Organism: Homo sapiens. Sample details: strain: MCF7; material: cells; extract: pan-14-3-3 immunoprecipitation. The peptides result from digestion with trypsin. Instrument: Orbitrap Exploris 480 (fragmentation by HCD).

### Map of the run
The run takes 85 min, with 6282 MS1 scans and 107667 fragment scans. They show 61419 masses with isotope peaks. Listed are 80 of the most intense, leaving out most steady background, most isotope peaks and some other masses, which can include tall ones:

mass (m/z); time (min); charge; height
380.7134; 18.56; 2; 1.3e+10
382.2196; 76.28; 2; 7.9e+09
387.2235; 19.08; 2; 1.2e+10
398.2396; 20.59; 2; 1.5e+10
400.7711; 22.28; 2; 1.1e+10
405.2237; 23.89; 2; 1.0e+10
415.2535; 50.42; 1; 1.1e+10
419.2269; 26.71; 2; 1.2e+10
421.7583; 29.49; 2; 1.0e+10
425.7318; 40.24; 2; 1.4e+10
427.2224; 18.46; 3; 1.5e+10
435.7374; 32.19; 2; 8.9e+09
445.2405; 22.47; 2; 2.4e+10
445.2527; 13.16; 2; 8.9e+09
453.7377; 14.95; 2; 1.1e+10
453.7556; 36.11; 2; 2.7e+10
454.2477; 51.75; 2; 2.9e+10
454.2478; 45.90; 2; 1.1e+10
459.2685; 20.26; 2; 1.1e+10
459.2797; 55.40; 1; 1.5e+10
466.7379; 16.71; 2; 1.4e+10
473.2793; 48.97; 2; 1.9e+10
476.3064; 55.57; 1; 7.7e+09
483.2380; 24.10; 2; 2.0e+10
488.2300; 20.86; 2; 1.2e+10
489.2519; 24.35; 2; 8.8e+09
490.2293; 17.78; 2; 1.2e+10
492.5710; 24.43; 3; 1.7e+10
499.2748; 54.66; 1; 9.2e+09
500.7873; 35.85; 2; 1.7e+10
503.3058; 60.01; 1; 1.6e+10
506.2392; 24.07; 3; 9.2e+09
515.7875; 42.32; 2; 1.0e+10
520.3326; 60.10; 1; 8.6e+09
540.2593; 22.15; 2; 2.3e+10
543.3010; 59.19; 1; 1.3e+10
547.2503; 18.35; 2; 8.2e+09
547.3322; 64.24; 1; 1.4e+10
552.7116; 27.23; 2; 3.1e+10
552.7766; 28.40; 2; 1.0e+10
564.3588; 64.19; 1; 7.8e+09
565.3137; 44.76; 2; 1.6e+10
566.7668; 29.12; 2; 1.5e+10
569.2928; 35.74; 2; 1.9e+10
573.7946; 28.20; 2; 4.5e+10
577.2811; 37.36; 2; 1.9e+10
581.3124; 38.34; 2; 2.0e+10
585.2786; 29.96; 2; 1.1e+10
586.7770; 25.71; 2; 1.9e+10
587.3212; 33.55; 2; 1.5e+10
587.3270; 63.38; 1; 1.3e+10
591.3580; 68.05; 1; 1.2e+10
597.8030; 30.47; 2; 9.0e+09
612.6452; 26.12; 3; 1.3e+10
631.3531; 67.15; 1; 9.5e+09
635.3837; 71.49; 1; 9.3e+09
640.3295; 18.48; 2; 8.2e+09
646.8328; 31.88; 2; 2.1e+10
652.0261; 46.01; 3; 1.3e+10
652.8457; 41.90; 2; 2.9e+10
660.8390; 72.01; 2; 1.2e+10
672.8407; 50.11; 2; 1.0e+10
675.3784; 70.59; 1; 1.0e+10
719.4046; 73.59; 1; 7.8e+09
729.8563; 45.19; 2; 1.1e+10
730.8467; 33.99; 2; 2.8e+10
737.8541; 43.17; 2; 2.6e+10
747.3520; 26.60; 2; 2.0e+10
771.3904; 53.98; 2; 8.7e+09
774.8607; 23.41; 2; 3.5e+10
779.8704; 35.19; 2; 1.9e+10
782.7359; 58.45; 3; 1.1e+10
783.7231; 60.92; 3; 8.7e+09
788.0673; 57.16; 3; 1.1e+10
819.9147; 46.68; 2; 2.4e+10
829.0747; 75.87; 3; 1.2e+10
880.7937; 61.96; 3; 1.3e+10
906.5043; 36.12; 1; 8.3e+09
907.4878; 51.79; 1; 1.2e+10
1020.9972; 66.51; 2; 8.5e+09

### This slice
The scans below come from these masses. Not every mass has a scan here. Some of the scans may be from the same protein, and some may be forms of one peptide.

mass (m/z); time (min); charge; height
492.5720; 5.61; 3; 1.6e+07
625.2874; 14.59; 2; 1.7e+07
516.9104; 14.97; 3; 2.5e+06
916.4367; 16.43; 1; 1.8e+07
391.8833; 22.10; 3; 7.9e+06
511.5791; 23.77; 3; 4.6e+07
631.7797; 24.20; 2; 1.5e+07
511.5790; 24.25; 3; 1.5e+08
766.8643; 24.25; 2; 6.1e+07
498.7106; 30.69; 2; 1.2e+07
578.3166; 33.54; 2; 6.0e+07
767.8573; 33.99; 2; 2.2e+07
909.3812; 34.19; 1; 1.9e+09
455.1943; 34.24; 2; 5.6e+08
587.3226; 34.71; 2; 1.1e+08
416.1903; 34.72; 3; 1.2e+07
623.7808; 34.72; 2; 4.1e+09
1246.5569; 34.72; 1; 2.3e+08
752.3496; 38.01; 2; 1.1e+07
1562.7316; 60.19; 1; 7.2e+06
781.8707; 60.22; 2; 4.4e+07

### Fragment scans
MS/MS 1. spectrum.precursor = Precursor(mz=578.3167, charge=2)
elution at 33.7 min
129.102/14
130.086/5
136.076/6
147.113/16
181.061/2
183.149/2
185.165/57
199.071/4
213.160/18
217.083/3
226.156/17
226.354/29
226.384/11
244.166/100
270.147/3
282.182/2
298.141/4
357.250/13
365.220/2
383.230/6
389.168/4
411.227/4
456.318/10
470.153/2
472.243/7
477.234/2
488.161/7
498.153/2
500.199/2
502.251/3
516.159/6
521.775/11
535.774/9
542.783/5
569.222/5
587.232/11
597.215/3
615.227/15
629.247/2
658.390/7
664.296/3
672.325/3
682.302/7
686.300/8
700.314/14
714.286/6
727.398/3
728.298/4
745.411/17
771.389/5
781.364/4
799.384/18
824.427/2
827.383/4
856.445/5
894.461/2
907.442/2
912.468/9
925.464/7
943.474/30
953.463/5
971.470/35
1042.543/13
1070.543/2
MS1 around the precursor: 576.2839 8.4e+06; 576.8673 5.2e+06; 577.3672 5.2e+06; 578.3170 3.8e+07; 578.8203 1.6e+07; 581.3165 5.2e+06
Proposed peptide: LVSE(-h2o)SSDVLPK (65%) or LVS(-h2o)ESSDVLPK (25%)
The peaks do not settle the modification site.
Peak labels, assuming the first: y1 +K (147.113) | y2 +P (244.166) | y3 +L (357.250) | y4 +V (456.318) | y7 +SSD (745.411) | y8 +E(-h2o) (856.445) | y9 +S (943.474) | y9(2+) (472.243) | y10 +V (1042.543) | y10(2+) (521.775) | b2 +LV (213.160) | b4 +SE(-h2o) (411.227) | b7 +SSD (700.314) | b8 +V (799.384) | b9 +L (912.468) | y1-18 (129.102) | y1-17 (130.086) | y2-18 (226.156) | y7-18 (727.398) | y9-18 (925.464) | b3-18 (282.182) | b7-18 (682.302) | b9-18 (894.461) | a2 (185.165) | a4 (383.230) | a7 (672.325) | a8 (771.389) | SE(-h2o)-18 internal (181.061) | SE(-h2o) internal (199.071) | VSE(-h2o) internal (298.141) | SSDV internal (389.168)

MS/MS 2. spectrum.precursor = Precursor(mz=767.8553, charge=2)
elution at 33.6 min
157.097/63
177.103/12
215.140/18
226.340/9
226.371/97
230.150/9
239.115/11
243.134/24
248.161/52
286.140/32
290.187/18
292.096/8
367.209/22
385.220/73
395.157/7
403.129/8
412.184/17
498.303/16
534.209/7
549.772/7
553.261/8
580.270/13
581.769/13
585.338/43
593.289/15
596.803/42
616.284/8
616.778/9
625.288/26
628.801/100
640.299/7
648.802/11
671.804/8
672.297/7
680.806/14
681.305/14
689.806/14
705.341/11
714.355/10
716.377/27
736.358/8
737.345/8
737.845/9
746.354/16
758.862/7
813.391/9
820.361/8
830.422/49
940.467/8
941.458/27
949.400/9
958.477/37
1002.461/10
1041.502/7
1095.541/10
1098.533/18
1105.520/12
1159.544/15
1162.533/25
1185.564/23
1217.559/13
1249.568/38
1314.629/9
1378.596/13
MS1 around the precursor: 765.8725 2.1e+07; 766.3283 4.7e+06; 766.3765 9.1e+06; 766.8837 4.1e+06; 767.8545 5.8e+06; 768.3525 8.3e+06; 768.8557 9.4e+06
Proposed peptide: (carb)-LESGM(ox)QNMSIHTK (90%)
Peak labels: y2 +TK (248.161) | y3 +H (385.220) | y4 +I (498.303) | y5 +S (585.338) | y6 +M (716.377) | y7 +N (830.422) | y8 +Q (958.477) | y9 +M(ox) (1105.520) | y9(2+) (553.261) | y10 +G (1162.533) | y10(2+) (581.769) | y11 +S (1249.568) | y11(2+) (625.288) | y12 +E (1378.596) | y12(2+) (689.806) | b1 +(carb)-L (157.097) | b2 +E (286.140) | y2-18 (230.150) | y3-18 (367.209) | y7-17 (813.391) | y8-18 (940.467) | y8-17 (941.458) | y10-64 (1098.533) | y10-64(2+) (549.772) | y11-64 (1185.564) | y11-64(2+) (593.289) | y11-18(2+) (616.284) | y11-17(2+) (616.778) | y12-18(2+) (680.806) | b4-18 (412.184) | HT internal (239.115) | SGM(ox) internal (292.096) | y12-18(2+)+i (681.305)

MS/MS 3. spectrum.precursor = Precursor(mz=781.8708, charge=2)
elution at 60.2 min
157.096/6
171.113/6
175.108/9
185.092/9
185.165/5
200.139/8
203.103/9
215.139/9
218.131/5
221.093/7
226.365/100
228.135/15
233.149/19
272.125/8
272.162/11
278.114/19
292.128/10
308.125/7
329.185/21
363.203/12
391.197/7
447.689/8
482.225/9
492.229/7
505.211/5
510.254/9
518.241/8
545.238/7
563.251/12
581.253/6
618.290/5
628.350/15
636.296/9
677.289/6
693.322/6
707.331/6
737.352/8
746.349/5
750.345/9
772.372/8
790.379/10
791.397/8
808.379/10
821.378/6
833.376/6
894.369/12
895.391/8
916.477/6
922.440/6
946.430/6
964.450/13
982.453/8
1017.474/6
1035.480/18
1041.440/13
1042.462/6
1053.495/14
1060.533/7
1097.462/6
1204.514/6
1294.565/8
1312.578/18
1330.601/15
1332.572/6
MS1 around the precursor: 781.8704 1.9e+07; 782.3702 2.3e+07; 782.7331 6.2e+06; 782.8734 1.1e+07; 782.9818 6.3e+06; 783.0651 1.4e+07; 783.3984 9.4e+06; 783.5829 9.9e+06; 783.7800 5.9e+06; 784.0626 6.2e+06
Proposed peptide: TTSGYAGGLSSAYGGLT (90%)
Peak labels: y2 +LT (233.149) | y5 +YGG (510.254) | b2 +TT (203.103) | b6 (581.253) | b9 +GGL (808.379) | b11 +SS (982.453) | b12 +A (1053.495) | b15 +YGG (1330.601) | y2-18 (215.139) | y3-18 (272.162) | y4-18 (329.185) | y8-18 (737.352) | b2-18 (185.092) | b3-18 (272.125) | b6-18 (563.251) | b8-18 (677.289) | b9-18 (790.379) | b11-18 (964.450) | b12-18 (1035.480) | b15-18 (1312.578) | a2 (175.108) | GGL internal (228.135) | YGG internal (278.114) | GYA internal (292.128) | SGY internal (308.125) | YGGL internal (391.197)

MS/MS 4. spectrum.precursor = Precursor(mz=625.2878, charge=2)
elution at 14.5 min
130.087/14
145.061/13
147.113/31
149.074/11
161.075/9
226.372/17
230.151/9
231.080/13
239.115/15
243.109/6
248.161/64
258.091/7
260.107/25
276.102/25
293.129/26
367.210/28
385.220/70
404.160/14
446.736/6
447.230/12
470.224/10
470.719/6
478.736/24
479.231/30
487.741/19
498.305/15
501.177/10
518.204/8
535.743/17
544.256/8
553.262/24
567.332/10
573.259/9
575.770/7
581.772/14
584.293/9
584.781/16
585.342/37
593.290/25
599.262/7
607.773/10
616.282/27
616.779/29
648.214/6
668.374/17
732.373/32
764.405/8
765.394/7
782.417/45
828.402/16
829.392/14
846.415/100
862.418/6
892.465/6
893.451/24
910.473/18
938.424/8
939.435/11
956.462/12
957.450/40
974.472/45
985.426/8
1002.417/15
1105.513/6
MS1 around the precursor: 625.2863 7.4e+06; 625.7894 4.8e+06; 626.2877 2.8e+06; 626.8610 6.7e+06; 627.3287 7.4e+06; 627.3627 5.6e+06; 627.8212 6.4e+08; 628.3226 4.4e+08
Against scan 2, the neutral mass is about 285.14 Da lighter. The peaks in common include that scan's y2, y3, y4, y5, y9, y9(2+) and y10(2+).
Proposed peptide: SGMQNM(ox)SIHTK (99%)
Peak labels: y1 +K (147.113) | y2 +T (248.161) | y3 +H (385.220) | y4 +I (498.305) | y5 +S (585.342) | y6 +M(ox) (732.373) | y7 +N (846.415) | y8 +Q (974.472) | y8(2+) (487.741) | y9 +M (1105.513) | y9(2+) (553.262) | y10(2+) +G (581.772) | b2 +SG (145.061) | b3 +M (276.102) | b4 +Q (404.160) | b5 +N (518.204) | b9 (1002.417) | y1-17 (130.087) | y2-18 (230.151) | y3-18 (367.210) | y5-18 (567.332) | y6-64 (668.374) | y7-64 (782.417) | y7-18 (828.402) | y7-17 (829.392) | y8-64 (910.473) | y8-18 (956.462) | y8-17 (957.450) | y8-18(2+) (478.736) | y8-17(2+) (479.231) | y9-18(2+) (544.256) | y10-17(2+) (573.259) | b3-18 (258.091) | b5-17 (501.177) | b6-17 (648.214) | precursor-64(2+) (593.290) | precursor-18(2+) (616.282) | precursor-17(2+) (616.779) | HT internal (239.115) | QN internal (243.109) | MQ internal (260.107)

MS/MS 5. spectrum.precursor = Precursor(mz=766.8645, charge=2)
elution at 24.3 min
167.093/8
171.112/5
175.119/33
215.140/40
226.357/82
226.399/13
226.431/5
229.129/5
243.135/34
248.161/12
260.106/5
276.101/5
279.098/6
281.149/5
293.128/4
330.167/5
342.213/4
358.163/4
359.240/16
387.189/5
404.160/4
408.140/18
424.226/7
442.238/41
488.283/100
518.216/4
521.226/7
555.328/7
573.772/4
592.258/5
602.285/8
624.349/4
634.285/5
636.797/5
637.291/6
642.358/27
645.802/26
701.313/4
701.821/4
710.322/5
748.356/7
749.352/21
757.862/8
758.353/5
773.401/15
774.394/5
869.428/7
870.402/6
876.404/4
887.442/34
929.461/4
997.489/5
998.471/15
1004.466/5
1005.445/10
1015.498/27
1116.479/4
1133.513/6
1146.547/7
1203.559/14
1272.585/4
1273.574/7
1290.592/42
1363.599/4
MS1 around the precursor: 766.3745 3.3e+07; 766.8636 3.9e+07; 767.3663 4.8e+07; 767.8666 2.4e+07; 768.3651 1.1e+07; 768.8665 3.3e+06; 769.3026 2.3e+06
Proposed peptide: LESGMQNMSIH(cam)TK (90%)
Peak labels: y2 +TK (248.161) | y3 +H(cam) (442.238) | y4 +I (555.328) | y5 +S (642.358) | y6 +M (773.401) | y7 +N (887.442) | y8 +Q (1015.498) | y9 +M (1146.547) | y9(2+) (573.772) | y10 +G (1203.559) | y10(2+) (602.285) | y11 +S (1290.592) | y11(2+) (645.802) | y12(2+) +E (710.322) | b2 +LE (243.135) | b3 +S (330.167) | b4 +G (387.189) | y3-18 (424.226) | y5-18 (624.349) | y7-18 (869.428) | y8-18 (997.489) | y8-17 (998.471) | y11-18 (1272.585) | y11-17 (1273.574) | y11-18(2+) (636.797) | y11-17(2+) (637.291) | y12-18(2+) (701.313) | b11-18(2+) (634.285) | a2 (215.140) | precursor-18(2+) (757.862) | precursor-17(2+) (758.353) | MQ internal (260.106) | SGM internal (276.101) | SGMQ internal (404.160) | y12-18(2+)+i (701.821)

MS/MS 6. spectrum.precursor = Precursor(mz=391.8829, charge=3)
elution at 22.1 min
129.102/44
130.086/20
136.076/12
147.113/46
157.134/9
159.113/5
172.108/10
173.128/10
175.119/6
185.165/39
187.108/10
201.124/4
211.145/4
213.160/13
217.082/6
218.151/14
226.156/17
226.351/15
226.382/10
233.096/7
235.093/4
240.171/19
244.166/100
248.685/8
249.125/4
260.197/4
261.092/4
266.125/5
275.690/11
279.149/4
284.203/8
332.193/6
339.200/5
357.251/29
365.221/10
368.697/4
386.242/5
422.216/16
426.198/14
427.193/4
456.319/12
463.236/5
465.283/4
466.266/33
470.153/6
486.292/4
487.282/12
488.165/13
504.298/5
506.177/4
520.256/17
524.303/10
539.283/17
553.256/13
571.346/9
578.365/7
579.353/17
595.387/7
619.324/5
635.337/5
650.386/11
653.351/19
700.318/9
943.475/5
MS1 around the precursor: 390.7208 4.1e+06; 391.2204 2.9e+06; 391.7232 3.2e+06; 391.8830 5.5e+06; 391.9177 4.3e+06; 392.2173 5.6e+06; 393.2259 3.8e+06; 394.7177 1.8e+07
Proposed peptide: LVSESSDVLPK (99%)
Peak labels: y1 +K (147.113) | y2 +P (244.166) | y3 +L (357.251) | y4 +V (456.319) | y5 +D (571.346) | b2 +LV (213.160) | y1-18 (129.102) | y1-17 (130.086) | y2-18 (226.156) | y9-18 (943.475) | b7-18 (700.318) | a2 (185.165)
Probably mixed in: KKPGLAITFAK (3+, m/z 391.92): y2 (218.151) | y3 (365.221) | y4 (466.266) | y5 (579.353) | y6 (650.386)

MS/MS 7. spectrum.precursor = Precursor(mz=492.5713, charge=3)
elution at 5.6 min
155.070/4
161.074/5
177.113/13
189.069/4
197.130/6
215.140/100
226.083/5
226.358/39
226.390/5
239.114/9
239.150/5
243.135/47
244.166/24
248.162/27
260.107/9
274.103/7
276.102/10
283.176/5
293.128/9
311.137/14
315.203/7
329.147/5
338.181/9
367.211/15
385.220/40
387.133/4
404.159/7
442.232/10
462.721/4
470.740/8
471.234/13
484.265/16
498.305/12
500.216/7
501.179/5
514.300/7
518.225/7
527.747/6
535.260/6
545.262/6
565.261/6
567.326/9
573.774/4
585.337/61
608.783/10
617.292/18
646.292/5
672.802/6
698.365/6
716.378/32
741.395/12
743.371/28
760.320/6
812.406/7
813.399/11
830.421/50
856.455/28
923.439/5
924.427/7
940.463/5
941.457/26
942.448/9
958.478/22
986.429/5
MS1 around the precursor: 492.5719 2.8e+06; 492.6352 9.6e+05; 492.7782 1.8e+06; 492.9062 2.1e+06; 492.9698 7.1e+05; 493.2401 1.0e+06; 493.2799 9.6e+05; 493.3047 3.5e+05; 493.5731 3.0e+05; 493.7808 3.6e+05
Compared with scan 5, this peptide measures about 57.02 Da lighter. The peaks in common include scan 5's b2 and y2. Moved by the same mass: scan 5's y3 to 385.220, y4 to 498.305, y5 to 585.337, y6 to 716.378, y7 to 830.421.
Proposed peptide: LESGMQNMSIHTK (99%)
Peak labels: y2 +TK (248.162) | y3 +H (385.220) | y4 +I (498.305) | y5 +S (585.337) | y6 +M (716.378) | y7 +N (830.421) | y8 +Q (958.478) | y9(2+) +M (545.262) | y10(2+) +G (573.774) | y11(2+) +S (617.292) | b2 +LE (243.135) | b5 +SGM (518.225) | b6 +Q (646.292) | y3-18 (367.211) | y5-18 (567.326) | y6-18 (698.365) | y7-18 (812.406) | y7-17 (813.399) | y8-18 (940.463) | y8-17 (941.457) | y8-18(2+) (470.740) | y8-17(2+) (471.234) | y10-17(2+) (565.261) | y11-17(2+) (608.783) | y12-18(2+) (672.802) | b5-18 (500.216) | a2 (215.140) | GM-28 internal (161.074) | GM internal (189.069) | HT internal (239.114) | MQ internal (260.107) | ESG internal (274.103) | SGM internal (276.102) | SIH internal (338.181) | SGMQ internal (404.159)

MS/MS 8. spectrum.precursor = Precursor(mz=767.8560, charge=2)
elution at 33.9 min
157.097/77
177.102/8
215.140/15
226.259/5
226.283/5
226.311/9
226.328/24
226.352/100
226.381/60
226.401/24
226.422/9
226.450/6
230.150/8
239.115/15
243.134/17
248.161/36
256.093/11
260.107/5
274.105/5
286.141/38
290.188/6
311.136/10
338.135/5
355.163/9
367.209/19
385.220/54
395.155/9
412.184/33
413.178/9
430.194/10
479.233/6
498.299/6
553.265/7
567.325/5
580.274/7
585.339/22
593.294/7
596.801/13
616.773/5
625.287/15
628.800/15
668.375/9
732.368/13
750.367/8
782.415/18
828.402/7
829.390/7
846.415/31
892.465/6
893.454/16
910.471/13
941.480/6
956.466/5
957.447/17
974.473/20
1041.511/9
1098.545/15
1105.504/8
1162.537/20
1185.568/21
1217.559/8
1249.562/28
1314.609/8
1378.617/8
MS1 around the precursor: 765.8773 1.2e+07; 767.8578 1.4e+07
The same precursor as scan 2 and at about the same time. A modification may sit on another residue here, which would move the fragments between the two sites. Recurring here: scan 2's y4, y5, y9, y9(2+), y10, y11, y11(2+) and y12.
Proposed peptide: (carb)-LESGMQNM(ox)SIHTK (90%)
Peak labels: y2 +TK (248.161) | y3 +H (385.220) | y4 +I (498.299) | y5 +S (585.339) | y6 +M(ox) (732.368) | y7 +N (846.415) | y8 +Q (974.473) | y9 +M (1105.504) | y9(2+) (553.265) | y10 +G (1162.537) | y11 +S (1249.562) | y11(2+) (625.287) | y12 +E (1378.617) | b1 +(carb)-L (157.097) | b2 +E (286.141) | b4 +SG (430.194) | y2-18 (230.150) | y3-18 (367.209) | y5-18 (567.325) | y6-64 (668.375) | y7-64 (782.415) | y7-18 (828.402) | y7-17 (829.390) | y8-64 (910.471) | y8-18 (956.466) | y8-17 (957.447) | y9-64 (1041.511) | y10-64 (1098.545) | y11-64 (1185.568) | y11-17(2+) (616.773) | y12-64 (1314.609) | b3-18 (355.163) | b4-18 (412.184) | HT internal (239.115) | ESG-18 internal (256.093) | MQ internal (260.107) | ESG internal (274.105)

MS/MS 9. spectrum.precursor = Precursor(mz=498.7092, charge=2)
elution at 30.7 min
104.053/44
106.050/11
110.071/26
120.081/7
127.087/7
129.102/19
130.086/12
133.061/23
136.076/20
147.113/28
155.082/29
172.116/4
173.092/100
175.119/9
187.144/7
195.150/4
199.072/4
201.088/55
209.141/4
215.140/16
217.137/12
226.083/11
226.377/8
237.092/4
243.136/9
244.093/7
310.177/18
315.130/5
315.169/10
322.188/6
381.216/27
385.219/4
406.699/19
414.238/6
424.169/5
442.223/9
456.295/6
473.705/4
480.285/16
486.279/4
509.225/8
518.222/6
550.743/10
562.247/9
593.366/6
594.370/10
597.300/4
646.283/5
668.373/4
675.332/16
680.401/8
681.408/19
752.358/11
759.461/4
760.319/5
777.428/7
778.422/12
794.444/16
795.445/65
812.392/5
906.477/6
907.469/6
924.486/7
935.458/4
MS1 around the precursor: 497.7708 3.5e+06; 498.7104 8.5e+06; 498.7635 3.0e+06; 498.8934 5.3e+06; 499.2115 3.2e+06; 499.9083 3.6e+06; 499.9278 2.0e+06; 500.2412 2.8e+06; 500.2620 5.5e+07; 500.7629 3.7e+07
Against scan 7, the neutral mass is about 479.29 Da lighter. Shared peaks include scan 7's b2, b5 and b6. Moved by the same mass: scan 7's y5 to 106.050 (y1 here), y6 to 237.092 (y2 here).
Proposed peptide: LESGMQNMS (65%) or anything else (35%)
Peak labels: y1 +S (106.050) | y2 +M (237.092) | b2 +LE (243.136) | b5 +SGM (518.222) | b6 +Q (646.283) | b7 +N (760.319) | a2 (215.140) | imm M (104.053)

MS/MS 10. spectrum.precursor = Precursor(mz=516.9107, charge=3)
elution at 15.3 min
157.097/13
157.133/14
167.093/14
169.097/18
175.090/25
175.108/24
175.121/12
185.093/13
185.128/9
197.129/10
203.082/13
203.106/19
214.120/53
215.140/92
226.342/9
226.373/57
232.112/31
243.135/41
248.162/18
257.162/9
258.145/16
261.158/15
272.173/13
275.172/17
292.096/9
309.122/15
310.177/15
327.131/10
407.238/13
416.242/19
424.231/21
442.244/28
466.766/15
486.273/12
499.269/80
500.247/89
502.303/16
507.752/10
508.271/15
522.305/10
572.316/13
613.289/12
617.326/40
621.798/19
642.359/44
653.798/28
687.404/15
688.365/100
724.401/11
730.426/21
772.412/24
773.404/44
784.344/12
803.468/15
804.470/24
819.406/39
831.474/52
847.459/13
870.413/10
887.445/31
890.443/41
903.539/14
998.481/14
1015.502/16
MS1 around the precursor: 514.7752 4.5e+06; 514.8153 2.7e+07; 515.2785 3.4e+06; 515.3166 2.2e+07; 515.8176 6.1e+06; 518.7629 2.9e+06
Relative to scan 5, this peptide measures about 16.00 Da heavier. Recurring here: scan 5's b2, y2, y3, y5, y6, y7 and y8. Moved by the same mass, divided by the ion's charge: that scan's y11(2+) to 653.798.
Proposed peptide: LESGM(ox)QNMSIH(cam)TK (90%)
Peak labels: y2 +TK (248.162) | y3 +H(cam) (442.244) | y5 +SI (642.359) | y6 +M (773.404) | y7 +N (887.445) | y8 +Q (1015.502) | y11(2+) +SGM(ox) (653.798) | b2 +LE (243.135) | y3-18 (424.231) | y7-17 (870.413) | y8-17 (998.481) | y11-64(2+) (621.798) | a2 (215.140) | SGM(ox) internal (292.096)

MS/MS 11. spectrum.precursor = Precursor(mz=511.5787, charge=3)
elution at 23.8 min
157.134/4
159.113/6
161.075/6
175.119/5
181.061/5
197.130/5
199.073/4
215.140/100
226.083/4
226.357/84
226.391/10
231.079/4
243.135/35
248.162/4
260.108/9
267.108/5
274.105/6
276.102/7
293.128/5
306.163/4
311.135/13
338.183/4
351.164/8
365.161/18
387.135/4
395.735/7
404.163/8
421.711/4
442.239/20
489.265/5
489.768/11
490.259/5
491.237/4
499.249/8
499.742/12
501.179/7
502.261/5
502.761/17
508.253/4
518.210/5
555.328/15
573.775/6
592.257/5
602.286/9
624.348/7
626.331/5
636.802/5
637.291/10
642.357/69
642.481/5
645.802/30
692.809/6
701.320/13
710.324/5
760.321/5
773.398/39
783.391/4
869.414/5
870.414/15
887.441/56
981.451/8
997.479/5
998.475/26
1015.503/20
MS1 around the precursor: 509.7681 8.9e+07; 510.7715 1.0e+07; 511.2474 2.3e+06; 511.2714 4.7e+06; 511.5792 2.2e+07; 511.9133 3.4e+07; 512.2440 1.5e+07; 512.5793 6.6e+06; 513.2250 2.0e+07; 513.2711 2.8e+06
The same neutral mass as scan 5, in a different charge state and at about the same time. Shared peaks include scan 5's y5, y6, y7, y8, y9(2+), y10(2+), y11(2+) and y12(2+).
Proposed peptide: LESGMQNMSIH(cam)TK (90%)
Peak labels: y2 +TK (248.162) | y3 +H(cam) (442.239) | y4 +I (555.328) | y5 +S (642.357) | y6 +M (773.398) | y7 +N (887.441) | y8 +Q (1015.503) | y8(2+) (508.253) | y9(2+) +M (573.775) | y10(2+) +G (602.286) | y11(2+) +S (645.802) | y12(2+) +E (710.324) | b2 +LE (243.135) | b7 (760.321) | y5-18 (624.348) | y7-17 (870.414) | y8-18 (997.479) | y8-17 (998.475) | y8-18(2+) (499.249) | y8-17(2+) (499.742) | y11-18(2+) (636.802) | y11-17(2+) (637.291) | y12-18(2+) (701.320) | a2 (215.140) | MQ internal (260.108) | ESG internal (274.105) | SGM internal (276.102) | SGMQ internal (404.163)

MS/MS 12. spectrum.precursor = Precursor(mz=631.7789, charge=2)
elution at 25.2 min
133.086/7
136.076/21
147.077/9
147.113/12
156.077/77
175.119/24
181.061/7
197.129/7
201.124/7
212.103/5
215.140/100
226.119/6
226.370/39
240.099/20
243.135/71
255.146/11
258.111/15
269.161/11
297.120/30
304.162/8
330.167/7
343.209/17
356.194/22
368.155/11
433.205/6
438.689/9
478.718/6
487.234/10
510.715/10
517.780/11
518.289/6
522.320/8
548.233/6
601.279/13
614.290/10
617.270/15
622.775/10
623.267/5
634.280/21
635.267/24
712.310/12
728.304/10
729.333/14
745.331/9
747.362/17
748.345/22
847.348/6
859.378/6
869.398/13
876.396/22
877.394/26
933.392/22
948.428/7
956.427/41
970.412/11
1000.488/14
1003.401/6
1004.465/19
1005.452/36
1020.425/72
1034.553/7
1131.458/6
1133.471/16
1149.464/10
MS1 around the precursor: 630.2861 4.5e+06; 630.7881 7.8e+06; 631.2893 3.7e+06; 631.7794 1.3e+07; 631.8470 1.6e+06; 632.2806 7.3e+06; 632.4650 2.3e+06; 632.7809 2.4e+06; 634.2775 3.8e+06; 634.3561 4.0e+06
Against scan 10, the neutral mass is about 286.17 Da lighter. Shared peaks include that scan's b2. Moved by the same mass: that scan's y3 to 156.077 (y1 here), y5 to 356.194 (y3 here), y6 to 487.234 (y4 here), y7 to 601.279 (y5 here), y8 to 729.333 (y6 here).
Proposed peptide: LESGM(ox)QNMSIH (95%)
Peak labels: y1 +H (156.077) | y2 +I (269.161) | y3 +S (356.194) | y4 +M (487.234) | y5 +N (601.279) | y6 +Q (729.333) | y7(2+) +M(ox) (438.689) | y8 +G (933.392) | y9 +S (1020.425) | y9(2+) (510.715) | y10 +E (1149.464) | b2 +LE (243.135) | b3 +S (330.167) | y6-17 (712.310) | y8-64 (869.398) | y9-64 (956.427) | y9-17 (1003.401) | y9-64(2+) (478.718) | y10-18 (1131.458) | a2 (215.140) | precursor-18(2+) (622.775) | precursor-17(2+) (623.267) | SI internal (201.124)

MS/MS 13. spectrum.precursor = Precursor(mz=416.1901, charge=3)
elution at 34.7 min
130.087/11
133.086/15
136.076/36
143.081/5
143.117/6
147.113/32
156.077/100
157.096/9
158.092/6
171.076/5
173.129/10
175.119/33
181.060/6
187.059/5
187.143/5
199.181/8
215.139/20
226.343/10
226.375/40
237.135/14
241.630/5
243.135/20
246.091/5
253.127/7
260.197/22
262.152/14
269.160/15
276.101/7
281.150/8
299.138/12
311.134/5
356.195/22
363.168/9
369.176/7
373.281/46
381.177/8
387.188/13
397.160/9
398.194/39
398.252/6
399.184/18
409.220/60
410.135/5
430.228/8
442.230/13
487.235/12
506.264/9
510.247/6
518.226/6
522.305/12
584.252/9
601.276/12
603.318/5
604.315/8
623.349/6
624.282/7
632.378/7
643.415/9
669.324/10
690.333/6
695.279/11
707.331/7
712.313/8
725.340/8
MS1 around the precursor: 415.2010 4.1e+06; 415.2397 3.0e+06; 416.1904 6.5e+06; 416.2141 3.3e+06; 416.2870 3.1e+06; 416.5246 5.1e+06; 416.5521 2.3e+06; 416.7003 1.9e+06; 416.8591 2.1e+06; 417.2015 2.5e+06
Against scan 12, the neutral mass is about 15.99 Da lighter. The peaks in common include that scan's b2, y1, y2, y3, y4 and y5.
Proposed peptide: LESGMQNMSIH (99%)
Peak labels: y1 +H (156.077) | y2 +I (269.160) | y3 +S (356.195) | y4 +M (487.235) | y5 +N (601.276) | b2 +LE (243.135) | b4 +SG (387.188) | b5 +M (518.226) | y5-17 (584.252) | y6-17 (712.313) | b4-18 (369.176) | a2 (215.139) | SGM internal (276.101)

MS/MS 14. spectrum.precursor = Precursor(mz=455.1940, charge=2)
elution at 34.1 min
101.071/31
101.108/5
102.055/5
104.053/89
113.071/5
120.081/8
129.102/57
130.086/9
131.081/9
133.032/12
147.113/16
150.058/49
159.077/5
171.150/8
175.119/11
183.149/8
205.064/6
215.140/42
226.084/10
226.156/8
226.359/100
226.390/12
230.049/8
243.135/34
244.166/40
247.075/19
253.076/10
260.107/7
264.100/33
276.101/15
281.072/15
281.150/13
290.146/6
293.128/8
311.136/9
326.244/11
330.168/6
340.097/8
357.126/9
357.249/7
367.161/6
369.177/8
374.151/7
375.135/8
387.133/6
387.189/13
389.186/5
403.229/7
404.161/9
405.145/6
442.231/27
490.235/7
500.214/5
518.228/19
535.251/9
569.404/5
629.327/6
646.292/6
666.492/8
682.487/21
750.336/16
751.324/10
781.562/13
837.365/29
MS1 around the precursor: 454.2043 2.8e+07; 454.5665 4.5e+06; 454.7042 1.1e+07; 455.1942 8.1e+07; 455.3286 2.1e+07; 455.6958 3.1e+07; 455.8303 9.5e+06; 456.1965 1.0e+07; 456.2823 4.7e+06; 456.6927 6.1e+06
Relative to scan 13, the neutral mass is about 337.18 Da lighter. Recurring here: scan 13's b2, b4 and b5. Shifted by that mass: that scan's y4 to 150.058 (y1 here), y5 to 264.100 (y2 here).
Proposed peptide: LESGMQNM (99%)
Peak labels: y1 +M (150.058) | y2 +N (264.100) | b2 +LE (243.135) | b3 +S (330.168) | b4 +G (387.189) | b5 +M (518.228) | b6 +Q (646.292) | y2-17 (247.075) | y3-18 (374.151) | y3-17 (375.135) | b4-18 (369.177) | b5-18 (500.214) | a2 (215.140) | a5 (490.235) | SGM internal (276.101) | SGMQ internal (404.161) | ESGM internal (405.145) | imm Q (101.071) | imm E (102.055) | imm M (104.053)

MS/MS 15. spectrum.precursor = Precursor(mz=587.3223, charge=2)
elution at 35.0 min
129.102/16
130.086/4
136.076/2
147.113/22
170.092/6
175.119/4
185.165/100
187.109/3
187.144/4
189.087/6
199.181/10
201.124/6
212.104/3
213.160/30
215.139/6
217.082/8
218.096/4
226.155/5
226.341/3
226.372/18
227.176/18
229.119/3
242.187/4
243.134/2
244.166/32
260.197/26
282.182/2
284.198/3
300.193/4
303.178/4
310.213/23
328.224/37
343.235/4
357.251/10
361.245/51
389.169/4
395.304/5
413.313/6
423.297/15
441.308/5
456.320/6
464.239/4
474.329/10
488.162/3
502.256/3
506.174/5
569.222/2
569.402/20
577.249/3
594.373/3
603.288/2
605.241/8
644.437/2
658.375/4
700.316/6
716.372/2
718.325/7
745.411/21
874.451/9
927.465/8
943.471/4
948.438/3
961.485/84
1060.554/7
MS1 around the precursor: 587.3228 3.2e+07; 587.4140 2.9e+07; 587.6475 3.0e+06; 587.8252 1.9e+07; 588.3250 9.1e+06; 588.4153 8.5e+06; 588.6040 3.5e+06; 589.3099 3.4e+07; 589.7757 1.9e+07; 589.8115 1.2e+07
Same neutral mass as scan 6, in a different charge state, but 13 min later. Shared peaks include that scan's b2, y1, y2, y3 and y4.
Proposed peptide: LVSESSDVLPK (99%)
Peak labels: y1 +K (147.113) | y2 +P (244.166) | y3 +L (357.251) | y4 +V (456.320) | y6 +SD (658.375) | y7 +S (745.411) | y8 +E (874.451) | y9 +S (961.485) | y10 +V (1060.554) | b2 +LV (213.160) | b3 +S (300.193) | b7 (718.325) | y1-18 (129.102) | y1-17 (130.086) | y2-18 (226.155) | y9-18 (943.471) | b3-18 (282.182) | b7-18 (700.316) | a2 (185.165) | VS internal (187.109) | SE-28 internal (189.087) | SE internal (217.082) | VLP internal (310.213) | SSDV internal (389.169)

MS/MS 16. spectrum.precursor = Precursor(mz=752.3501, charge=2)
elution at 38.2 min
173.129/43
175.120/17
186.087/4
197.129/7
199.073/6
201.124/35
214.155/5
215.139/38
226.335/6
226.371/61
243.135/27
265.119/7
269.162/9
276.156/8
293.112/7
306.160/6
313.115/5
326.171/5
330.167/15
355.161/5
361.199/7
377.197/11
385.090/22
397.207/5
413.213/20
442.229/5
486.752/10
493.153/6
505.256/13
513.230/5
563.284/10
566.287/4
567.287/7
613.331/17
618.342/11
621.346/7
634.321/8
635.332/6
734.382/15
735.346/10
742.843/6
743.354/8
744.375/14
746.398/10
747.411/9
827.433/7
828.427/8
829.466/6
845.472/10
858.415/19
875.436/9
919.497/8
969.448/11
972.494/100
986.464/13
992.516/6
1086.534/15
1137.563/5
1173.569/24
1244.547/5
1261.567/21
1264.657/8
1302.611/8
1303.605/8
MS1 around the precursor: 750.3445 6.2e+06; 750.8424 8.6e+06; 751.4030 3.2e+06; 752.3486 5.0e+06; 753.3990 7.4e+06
Relative to scan 7, this peptide measures about 27.99 Da heavier. Shared peaks include scan 7's b2. Shifted by that mass: scan 7's y2 to 276.156, y3 to 413.213, y5 to 613.331, y6 to 744.375, y7 to 858.415.
Proposed peptide: LESGMQNMSIHTK(fo) (50%) or LESGMQNMSIHT(fo)K (35%)
The peaks do not settle the modification site.
Peak labels, assuming the first: y2 +TK(fo) (276.156) | y3 +H (413.213) | y5 +SI (613.331) | y6 +M (744.375) | y7 +N (858.415) | y11 (1261.567) | b2 +LE (243.135) | b3 +S (330.167) | y8-17 (969.448) | y11-17 (1244.547) | a2 (215.139)

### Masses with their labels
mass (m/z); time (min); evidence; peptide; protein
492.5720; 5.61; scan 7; LESGMQNMSIHTK; KRT8 (or a close relative)
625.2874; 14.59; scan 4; SGMQNM(ox)SIHTK; KRT8 (or a close relative)
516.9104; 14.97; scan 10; LESGM(ox)QNMSIH(cam)TK; KRT8 (or a close relative)
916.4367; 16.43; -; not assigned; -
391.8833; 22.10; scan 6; LVSESSDVLPK; KRT8 (or a close relative)
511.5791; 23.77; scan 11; LESGMQNMSIH(cam)TK; KRT8 (or a close relative)
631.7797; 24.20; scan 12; LESGM(ox)QNMSIH; KRT8 (or a close relative)
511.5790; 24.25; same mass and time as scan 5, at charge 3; LESGMQNMSIH(cam)TK; KRT8 (or a close relative)
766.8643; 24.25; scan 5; LESGMQNMSIH(cam)TK; KRT8 (or a close relative)
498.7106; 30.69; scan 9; LESGMQNMS (uncertain); KRT8 (or a close relative), if the peptide is right
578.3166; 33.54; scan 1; LVSE(-h2o)SSDVLPK (site uncertain); KRT8 (or a close relative)
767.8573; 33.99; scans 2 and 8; (carb)-LESGMQNM(ox)SIHTK; KRT8 (or a close relative)
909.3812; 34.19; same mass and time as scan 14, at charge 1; LESGMQNM; KRT8 (or a close relative)
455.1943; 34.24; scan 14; LESGMQNM; KRT8 (or a close relative)
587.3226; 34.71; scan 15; LVSESSDVLPK; KRT8 (or a close relative)
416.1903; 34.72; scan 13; LESGMQNMSIH; KRT8 (or a close relative)
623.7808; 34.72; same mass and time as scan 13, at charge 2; LESGMQNMSIH; KRT8 (or a close relative)
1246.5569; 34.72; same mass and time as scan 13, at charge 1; LESGMQNMSIH; KRT8 (or a close relative)
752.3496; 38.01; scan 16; LESGMQNMSIHTK(fo) (site uncertain); KRT8 (or a close relative)
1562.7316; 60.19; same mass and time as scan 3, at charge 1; TTSGYAGGLSSAYGGLT; KRT8 (or a close relative)
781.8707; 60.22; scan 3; TTSGYAGGLSSAYGGLT; KRT8 (or a close relative)

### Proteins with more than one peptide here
- Scans 1, 2, 3, 4, 5, 6, 7, 8, 10, 11, 12, 13, 14, 15 and 16: 6 peptides of Keratin, type II cytoskeletal 8 (KRT8, P05787). These scans cover residues 402-431 and 473-483 of its 483 residues. Scan 9 may belong here too.